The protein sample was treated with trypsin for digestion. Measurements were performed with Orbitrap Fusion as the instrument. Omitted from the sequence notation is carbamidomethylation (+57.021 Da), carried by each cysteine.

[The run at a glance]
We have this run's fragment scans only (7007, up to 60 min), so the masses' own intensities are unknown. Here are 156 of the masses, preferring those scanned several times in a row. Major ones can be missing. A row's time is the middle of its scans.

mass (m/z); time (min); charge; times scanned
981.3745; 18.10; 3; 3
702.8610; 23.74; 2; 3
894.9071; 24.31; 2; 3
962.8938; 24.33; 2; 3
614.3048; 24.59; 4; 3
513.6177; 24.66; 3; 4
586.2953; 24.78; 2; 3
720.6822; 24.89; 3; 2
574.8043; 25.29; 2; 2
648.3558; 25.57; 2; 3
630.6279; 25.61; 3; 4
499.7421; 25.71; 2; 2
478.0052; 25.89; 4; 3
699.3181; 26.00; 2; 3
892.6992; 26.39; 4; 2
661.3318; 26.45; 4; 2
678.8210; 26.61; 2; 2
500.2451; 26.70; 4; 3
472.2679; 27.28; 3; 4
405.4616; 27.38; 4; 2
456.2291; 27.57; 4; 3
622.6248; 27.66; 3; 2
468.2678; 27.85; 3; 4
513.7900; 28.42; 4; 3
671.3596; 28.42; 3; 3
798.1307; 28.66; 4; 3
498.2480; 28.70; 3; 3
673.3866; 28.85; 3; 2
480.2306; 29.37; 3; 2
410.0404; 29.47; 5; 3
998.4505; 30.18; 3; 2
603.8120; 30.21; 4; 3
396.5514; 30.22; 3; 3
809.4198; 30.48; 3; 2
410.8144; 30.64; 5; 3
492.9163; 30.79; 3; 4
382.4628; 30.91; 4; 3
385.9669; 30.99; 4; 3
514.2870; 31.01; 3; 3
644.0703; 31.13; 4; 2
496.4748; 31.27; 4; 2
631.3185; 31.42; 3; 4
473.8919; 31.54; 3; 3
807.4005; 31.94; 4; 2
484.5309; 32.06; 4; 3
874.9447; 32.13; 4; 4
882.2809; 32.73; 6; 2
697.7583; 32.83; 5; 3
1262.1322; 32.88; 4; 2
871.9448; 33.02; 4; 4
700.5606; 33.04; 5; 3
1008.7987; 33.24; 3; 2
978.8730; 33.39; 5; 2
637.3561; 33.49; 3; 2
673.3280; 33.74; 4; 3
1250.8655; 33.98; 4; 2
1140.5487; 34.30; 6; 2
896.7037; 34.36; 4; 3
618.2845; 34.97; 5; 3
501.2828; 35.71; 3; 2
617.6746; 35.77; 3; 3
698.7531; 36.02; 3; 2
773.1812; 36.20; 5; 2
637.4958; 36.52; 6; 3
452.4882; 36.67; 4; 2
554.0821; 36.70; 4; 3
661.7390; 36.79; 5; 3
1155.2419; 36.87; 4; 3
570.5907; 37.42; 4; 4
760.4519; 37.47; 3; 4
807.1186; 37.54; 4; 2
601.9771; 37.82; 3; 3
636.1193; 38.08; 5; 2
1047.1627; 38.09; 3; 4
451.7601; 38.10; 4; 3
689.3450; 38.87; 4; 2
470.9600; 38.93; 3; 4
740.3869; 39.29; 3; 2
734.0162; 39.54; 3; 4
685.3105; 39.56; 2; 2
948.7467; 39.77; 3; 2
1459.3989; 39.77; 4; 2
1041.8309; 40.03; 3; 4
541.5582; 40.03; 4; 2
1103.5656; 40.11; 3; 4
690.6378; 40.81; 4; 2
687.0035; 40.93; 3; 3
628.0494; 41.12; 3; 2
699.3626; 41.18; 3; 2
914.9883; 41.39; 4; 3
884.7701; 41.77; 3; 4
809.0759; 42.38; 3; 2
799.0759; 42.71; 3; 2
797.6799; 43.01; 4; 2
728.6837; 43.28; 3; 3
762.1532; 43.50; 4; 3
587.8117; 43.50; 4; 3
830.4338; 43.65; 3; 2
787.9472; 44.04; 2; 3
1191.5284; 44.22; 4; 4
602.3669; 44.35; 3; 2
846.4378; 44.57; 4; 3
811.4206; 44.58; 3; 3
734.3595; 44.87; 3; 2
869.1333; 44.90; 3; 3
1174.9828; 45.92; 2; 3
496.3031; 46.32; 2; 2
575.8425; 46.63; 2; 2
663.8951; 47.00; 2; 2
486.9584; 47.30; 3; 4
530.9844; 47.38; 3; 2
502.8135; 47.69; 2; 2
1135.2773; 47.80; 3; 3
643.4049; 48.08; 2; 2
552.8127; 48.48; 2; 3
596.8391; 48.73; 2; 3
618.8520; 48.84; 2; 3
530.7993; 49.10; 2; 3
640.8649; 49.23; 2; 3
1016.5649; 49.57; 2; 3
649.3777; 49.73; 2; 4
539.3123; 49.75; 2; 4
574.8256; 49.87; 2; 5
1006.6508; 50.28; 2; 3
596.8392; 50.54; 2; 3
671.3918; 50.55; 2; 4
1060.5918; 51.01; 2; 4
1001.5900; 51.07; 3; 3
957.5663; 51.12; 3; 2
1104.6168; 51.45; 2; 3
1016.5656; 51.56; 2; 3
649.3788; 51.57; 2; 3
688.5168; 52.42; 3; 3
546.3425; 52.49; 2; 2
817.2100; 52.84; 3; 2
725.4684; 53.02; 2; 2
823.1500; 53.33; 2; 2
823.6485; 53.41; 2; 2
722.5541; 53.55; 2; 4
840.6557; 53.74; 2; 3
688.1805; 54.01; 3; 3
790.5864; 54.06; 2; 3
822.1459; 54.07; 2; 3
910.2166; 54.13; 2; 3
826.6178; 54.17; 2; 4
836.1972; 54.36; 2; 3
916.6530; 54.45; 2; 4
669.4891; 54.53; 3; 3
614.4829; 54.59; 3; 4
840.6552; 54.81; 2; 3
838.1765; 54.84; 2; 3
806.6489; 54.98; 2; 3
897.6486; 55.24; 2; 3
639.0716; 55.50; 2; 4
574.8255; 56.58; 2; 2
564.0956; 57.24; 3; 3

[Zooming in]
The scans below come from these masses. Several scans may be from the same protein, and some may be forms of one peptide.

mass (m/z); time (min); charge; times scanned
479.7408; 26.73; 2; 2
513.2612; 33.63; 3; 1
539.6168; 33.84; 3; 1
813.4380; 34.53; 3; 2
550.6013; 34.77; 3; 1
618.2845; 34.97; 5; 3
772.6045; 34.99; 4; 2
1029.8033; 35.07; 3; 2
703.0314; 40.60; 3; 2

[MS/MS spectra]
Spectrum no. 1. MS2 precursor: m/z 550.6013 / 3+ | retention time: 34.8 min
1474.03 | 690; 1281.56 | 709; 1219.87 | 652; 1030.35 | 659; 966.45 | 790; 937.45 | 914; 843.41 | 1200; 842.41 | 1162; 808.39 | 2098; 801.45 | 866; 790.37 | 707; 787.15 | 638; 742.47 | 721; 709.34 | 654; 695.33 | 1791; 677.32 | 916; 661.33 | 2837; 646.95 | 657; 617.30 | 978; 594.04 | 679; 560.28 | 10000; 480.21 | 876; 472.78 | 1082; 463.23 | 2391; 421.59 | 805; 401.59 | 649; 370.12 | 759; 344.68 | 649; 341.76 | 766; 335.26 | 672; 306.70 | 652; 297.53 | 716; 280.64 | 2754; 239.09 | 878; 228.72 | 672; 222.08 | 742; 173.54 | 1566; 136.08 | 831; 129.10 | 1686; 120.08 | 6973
Explained peaks: imm. F (120.08), imm. Y (136.08), y5²⁺ (280.64), y4 (463.23), y5 (560.28), y6 (661.33), b7-H2O (677.32), b7 (695.33), y7 (808.39), b8 (842.41), b8 M+1 (843.41), y8-H2O (937.45)
Rank 1: SKGTSYAFFTPSNSR
Conf.: 0.90

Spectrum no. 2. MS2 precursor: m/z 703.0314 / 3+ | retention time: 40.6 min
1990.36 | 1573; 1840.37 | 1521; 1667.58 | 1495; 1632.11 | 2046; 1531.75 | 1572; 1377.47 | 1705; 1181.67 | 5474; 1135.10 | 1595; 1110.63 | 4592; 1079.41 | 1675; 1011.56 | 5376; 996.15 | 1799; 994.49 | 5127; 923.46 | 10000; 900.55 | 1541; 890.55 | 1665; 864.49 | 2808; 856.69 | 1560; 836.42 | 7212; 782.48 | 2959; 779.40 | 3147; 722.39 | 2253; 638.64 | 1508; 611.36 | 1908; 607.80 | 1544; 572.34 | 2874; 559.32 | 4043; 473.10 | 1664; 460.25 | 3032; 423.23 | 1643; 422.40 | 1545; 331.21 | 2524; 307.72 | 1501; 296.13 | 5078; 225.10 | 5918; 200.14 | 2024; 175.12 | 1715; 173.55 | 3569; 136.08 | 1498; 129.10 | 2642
Explained peaks: imm. Y (136.08), y1 (175.12), b2 (200.14), y3 (331.21), y4 (460.25), y5 (559.32), b6 (572.34), y6 (722.39), y7 (779.40), b8 (782.48), y8 (836.42), y9 (923.46), y10 (994.49), b16-NH3 (1531.75)
Rank 1: AKTGLTPLMEAASGGYVEVGR
Conf.: 0.99

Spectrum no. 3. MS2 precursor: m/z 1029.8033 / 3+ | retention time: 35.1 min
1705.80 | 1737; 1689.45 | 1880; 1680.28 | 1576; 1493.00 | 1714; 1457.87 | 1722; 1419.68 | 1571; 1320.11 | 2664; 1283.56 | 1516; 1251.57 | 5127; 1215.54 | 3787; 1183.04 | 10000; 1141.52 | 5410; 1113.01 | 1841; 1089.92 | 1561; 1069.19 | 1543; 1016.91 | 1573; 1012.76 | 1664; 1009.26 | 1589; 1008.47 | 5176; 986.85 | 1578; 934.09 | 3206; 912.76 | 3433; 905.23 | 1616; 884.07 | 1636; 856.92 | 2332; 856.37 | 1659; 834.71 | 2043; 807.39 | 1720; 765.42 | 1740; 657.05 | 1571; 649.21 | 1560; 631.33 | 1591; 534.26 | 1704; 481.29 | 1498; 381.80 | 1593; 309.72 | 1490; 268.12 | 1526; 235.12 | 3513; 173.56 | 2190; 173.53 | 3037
Explained peaks: y16²⁺ (807.39), y17²⁺ (856.92), y26³⁺ (934.09), parent-CH4SO³⁺ (1008.47), y21²⁺ (1113.01), y22²⁺ (1141.52), y24-CH4SO²⁺ (1251.57), y24²⁺ (1283.56)
Rank 1: SSLPHHM(+15.99)GGYYEVGYGGRDATFGLSAGER
Conf.: 0.60
Runners-up: none of these, probability 0.40

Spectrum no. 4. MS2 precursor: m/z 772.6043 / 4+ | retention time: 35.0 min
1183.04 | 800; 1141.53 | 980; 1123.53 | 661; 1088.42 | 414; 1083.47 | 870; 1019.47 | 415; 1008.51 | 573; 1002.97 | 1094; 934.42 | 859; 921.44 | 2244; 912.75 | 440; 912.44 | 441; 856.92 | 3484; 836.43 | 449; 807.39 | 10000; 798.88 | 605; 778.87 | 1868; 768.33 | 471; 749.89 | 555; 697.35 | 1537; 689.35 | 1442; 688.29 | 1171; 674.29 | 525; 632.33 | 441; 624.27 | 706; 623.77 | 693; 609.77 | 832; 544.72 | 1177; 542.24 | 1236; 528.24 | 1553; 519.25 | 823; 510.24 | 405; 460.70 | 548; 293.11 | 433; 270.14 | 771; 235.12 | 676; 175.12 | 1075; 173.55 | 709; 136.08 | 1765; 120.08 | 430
Explained peaks: imm. F (120.08), imm. Y (136.08), y1 (175.12), internal-PH (235.12), b3-H2O (270.14), internal-YE (293.11), b9²⁺ (460.70), y5 (519.25), b10²⁺ (542.24), b11²⁺ (623.77), b11²⁺ M+1 (624.27), y6 (632.33), b12²⁺ (688.29), y7 (689.35), y14²⁺ (697.35), y15²⁺ (778.87), y16-NH3²⁺ (798.88), y16²⁺ (807.39), y8 (836.43), y17²⁺ (856.92), y18-H2O²⁺ (912.44), y18²⁺ (921.44), y19²⁺ (1002.97), y10 (1008.51), b10-CH4SO (1019.47), b10 (1083.47), y11 (1123.53), y22²⁺ (1141.53)
Rank 1: SSLPHHM(+15.99)GGYYEVGYGGRDATFGLSAGER
Conf.: 0.98

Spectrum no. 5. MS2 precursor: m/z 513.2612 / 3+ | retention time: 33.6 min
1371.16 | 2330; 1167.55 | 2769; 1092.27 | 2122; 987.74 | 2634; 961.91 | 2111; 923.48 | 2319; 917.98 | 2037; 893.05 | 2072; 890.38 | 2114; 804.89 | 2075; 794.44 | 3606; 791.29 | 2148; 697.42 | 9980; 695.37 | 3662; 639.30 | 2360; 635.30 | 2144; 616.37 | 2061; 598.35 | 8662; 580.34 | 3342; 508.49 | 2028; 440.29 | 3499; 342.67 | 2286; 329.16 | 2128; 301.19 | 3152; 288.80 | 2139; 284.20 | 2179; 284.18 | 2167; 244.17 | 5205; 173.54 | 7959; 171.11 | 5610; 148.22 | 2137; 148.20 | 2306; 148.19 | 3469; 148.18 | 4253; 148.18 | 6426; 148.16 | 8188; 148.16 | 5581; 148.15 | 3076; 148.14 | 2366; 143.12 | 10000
Explained peaks: a2 (143.12), b2 (171.11), y5 (580.34), y6 (695.37), y7 (794.44), y8 (923.48), y10 (1167.55)
Rank 1: VAVTDEEVDFGKTK
Conf.: 0.90

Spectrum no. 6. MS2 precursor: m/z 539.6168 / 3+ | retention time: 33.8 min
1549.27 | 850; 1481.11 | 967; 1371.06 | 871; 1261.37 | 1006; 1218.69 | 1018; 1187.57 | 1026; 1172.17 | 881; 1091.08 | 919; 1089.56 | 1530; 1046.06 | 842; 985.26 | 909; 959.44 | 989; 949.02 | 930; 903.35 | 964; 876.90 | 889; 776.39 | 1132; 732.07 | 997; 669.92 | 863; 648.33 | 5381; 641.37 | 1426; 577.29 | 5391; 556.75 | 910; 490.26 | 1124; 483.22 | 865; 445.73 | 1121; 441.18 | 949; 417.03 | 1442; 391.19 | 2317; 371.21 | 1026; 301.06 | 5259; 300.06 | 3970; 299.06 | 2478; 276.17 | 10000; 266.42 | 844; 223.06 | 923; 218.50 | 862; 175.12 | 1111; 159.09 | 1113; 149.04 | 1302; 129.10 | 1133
Explained peaks: imm. W (159.09), y1 (175.12), y2 (276.17), internal-WLA (371.21), y3 (391.19), y4 (490.26), y5 (577.29), b5 (641.37), y6 (648.33), y7 (776.39), y9-NH3 (959.44), y10 (1089.56)
Rank 1: VNKWLAEQASVDTR
Conf.: 0.99

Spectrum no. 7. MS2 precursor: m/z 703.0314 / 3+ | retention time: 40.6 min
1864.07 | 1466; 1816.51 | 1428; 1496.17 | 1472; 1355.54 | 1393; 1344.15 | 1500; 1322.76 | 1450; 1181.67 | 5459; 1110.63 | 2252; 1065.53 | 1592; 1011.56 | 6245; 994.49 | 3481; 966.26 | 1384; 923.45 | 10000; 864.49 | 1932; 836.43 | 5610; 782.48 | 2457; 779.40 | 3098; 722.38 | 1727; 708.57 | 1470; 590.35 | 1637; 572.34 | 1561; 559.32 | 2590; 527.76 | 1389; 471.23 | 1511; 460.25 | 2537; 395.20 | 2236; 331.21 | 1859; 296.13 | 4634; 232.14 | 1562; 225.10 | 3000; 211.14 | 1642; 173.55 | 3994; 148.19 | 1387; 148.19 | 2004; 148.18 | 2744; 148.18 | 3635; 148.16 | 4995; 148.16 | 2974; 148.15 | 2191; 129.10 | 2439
The same precursor as scan 2 and at about the same time. Recurring here: scan 2's y3, y4, y5, y6, y7, y8, y9 and y10.
Explained peaks: y2 (232.14), y3 (331.21), y4 (460.25), internal-PLME (471.23), y5 (559.32), b6 (572.34), y6 (722.38), y7 (779.40), b8 (782.48), y8 (836.43), y9 (923.45), y10 (994.49), y11 (1065.53)
Rank 1: AKTGLTPLMEAASGGYVEVGR
Conf.: 0.99

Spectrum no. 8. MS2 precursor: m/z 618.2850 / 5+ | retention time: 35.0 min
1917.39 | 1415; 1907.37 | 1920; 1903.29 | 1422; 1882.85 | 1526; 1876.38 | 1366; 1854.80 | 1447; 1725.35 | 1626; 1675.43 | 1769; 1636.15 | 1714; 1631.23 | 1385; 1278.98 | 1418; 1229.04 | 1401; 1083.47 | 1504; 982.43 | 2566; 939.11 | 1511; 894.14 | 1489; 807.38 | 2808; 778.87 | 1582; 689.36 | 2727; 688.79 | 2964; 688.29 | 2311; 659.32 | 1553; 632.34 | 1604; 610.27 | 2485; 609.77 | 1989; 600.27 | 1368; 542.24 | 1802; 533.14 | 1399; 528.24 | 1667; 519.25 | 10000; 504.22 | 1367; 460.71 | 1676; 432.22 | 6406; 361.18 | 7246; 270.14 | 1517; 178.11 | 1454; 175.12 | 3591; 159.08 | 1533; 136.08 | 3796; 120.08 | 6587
Same neutral mass as scan 4, at another charge and at about the same time. The peaks in common include scan 4's b10²⁺, b12²⁺, y1, y5, y6, y7, y15²⁺ and y16²⁺.
Explained peaks: imm. F (120.08), imm. Y (136.08), internal-SA (159.08), y1 (175.12), b3-H2O (270.14), y3 (361.18), y4 (432.22), b9²⁺ (460.71), y5 (519.25), b10²⁺ (542.24), y6 (632.34), b6 (659.32), b12²⁺ (688.29), b12²⁺ M+1 (688.79), y7 (689.36), y15²⁺ (778.87), y16²⁺ (807.38), b10 (1083.47)
Rank 1: SSLPHHM(+15.99)GGYYEVGYGGRDATFGLSAGER
Conf.: 0.90

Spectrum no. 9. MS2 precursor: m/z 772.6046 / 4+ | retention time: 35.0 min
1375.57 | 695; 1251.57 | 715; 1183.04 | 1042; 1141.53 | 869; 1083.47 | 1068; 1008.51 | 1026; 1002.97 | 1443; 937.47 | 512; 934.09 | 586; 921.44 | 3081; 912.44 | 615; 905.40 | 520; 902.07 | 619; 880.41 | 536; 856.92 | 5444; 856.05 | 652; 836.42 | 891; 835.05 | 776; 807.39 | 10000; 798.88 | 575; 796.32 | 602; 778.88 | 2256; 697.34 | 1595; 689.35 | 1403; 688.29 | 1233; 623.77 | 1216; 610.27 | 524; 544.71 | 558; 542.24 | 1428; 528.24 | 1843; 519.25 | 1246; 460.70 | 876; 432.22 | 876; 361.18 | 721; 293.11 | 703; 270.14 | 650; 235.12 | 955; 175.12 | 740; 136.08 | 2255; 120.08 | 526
Same neutral mass as scan 8, in a different charge state and at about the same time. The peaks in common include that scan's b12²⁺, y1, y3, y4, y5, y7, y15²⁺ and y16²⁺.
Explained peaks: imm. F (120.08), imm. Y (136.08), y1 (175.12), internal-PH (235.12), b3-H2O (270.14), internal-YE (293.11), y3 (361.18), y4 (432.22), b9²⁺ (460.70), y5 (519.25), b10²⁺ (542.24), b11²⁺ (623.77), b12²⁺ (688.29), y7 (689.35), y14²⁺ (697.34), y15²⁺ (778.88), y16-NH3²⁺ (798.88), y16²⁺ (807.39), y8 (836.42), y24³⁺ (856.05), y17²⁺ (856.92), y18-H2O²⁺ (912.44), y18²⁺ (921.44), y26³⁺ (934.09), y9 (937.47), y19²⁺ (1002.97), y10 (1008.51), b10 (1083.47), y22²⁺ (1141.53), b12 (1375.57)
Rank 1: SSLPHHM(+15.99)GGYYEVGYGGRDATFGLSAGER
Conf.: 0.98

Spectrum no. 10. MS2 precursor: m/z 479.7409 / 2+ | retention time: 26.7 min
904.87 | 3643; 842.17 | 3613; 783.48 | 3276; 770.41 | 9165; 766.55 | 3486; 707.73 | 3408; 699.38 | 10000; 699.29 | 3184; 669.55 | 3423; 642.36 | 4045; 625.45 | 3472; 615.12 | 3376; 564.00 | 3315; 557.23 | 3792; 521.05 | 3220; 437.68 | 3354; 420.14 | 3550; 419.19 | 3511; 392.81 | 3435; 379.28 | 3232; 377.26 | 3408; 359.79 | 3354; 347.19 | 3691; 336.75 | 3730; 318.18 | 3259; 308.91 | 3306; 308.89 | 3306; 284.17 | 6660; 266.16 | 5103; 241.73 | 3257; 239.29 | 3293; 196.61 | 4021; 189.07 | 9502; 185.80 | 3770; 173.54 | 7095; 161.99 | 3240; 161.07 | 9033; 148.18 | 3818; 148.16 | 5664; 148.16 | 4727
Explained peaks: a2 (161.07), b2 (189.07), y2-H2O (266.16), y2 (284.17), y7 (699.38), y8 (770.41)
Rank 1: GMAGGTSLHK
Conf.: 0.90

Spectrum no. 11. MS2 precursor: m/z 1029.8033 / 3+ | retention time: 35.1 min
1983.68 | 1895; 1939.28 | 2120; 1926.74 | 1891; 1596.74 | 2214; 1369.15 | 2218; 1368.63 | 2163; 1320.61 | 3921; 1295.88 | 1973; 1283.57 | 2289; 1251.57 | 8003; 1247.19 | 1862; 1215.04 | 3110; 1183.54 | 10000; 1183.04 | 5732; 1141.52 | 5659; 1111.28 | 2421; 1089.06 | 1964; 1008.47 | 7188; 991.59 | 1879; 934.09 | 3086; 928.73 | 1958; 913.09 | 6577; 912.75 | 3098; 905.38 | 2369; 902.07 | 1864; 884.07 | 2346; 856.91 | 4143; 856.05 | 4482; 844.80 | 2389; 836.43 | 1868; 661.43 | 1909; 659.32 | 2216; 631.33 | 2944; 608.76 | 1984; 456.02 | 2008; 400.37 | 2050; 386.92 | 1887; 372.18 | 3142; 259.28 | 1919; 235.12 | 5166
Same neutral mass as scan 9, in a different charge state and at about the same time. Shared peaks include that scan's y17²⁺, y22²⁺ and y26³⁺.
Explained peaks: a6 (631.33), b6 (659.32), y17²⁺ (856.91), y26³⁺ (934.09), parent-CH4SO³⁺ (1008.47), y22²⁺ (1141.52), y23-CH4SO²⁺ (1183.04), y23-CH4SO²⁺ M+1 (1183.54), y23²⁺ (1215.04), y24-CH4SO²⁺ (1251.57), y24²⁺ (1283.57), y16-NH3 (1596.74)
Rank 1: SSLPHHM(+15.99)GGYYEVGYGGRDATFGLSAGER
Conf.: 0.60
Runners-up: none of these, probability 0.40

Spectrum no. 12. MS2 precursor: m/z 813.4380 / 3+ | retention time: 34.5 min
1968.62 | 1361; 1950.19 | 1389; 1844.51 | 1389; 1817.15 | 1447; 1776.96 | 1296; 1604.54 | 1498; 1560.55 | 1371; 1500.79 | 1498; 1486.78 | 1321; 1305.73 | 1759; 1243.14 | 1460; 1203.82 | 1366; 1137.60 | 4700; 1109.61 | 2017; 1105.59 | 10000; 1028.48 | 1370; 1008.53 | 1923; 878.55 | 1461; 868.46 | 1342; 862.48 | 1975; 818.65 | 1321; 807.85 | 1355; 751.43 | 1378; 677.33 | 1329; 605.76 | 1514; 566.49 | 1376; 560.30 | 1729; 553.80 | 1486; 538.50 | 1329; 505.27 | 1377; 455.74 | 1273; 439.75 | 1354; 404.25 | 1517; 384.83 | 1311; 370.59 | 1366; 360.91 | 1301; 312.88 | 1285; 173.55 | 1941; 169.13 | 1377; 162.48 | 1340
Explained peaks: y3 (404.25), b11-H2O²⁺ (560.30), y6 (751.43), y7-NH3 (862.48), b8 (868.46), y8 (1008.53), y9 (1105.59), b11 (1137.60)
Rank 1: LAEQQARAPTAPVPEQLSFKEK
Conf.: 0.90

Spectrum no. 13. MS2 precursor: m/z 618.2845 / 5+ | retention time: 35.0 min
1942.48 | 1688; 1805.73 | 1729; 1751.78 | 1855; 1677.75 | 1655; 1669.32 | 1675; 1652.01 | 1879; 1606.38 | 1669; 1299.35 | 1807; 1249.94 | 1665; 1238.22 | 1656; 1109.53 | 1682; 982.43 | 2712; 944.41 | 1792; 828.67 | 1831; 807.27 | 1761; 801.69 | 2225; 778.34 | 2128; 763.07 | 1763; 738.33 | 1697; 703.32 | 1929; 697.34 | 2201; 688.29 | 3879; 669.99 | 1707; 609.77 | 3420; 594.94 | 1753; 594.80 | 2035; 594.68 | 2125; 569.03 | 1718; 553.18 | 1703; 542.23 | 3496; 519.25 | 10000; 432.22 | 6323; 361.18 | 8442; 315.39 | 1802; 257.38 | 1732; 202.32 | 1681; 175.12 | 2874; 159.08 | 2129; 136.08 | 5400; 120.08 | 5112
Same neutral mass as scan 4, in a different charge state and at about the same time. Shared peaks include scan 4's b10²⁺, b12²⁺, y1, y5 and y14²⁺.
Explained peaks: imm. F (120.08), imm. Y (136.08), internal-SA (159.08), y1 (175.12), y3 (361.18), y4 (432.22), y5 (519.25), b10²⁺ (542.23), b12²⁺ (688.29), y14²⁺ (697.34)
Rank 1: SSLPHHM(+15.99)GGYYEVGYGGRDATFGLSAGER
Conf.: 0.90

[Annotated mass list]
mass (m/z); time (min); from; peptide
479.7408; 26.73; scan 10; GMAGGTSLHK
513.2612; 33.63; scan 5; VAVTDEEVDFGKTK
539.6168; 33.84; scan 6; VNKWLAEQASVDTR
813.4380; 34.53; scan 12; LAEQQARAPTAPVPEQLSFKEK
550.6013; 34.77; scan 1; SKGTSYAFFTPSNSR
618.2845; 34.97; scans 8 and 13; SSLPHHM(+15.99)GGYYEVGYGGRDATFGLSAGER
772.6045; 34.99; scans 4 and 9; SSLPHHM(+15.99)GGYYEVGYGGRDATFGLSAGER
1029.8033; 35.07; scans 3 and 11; SSLPHHM(+15.99)GGYYEVGYGGRDATFGLSAGER (uncertain)
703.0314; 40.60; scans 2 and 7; AKTGLTPLMEAASGGYVEVGR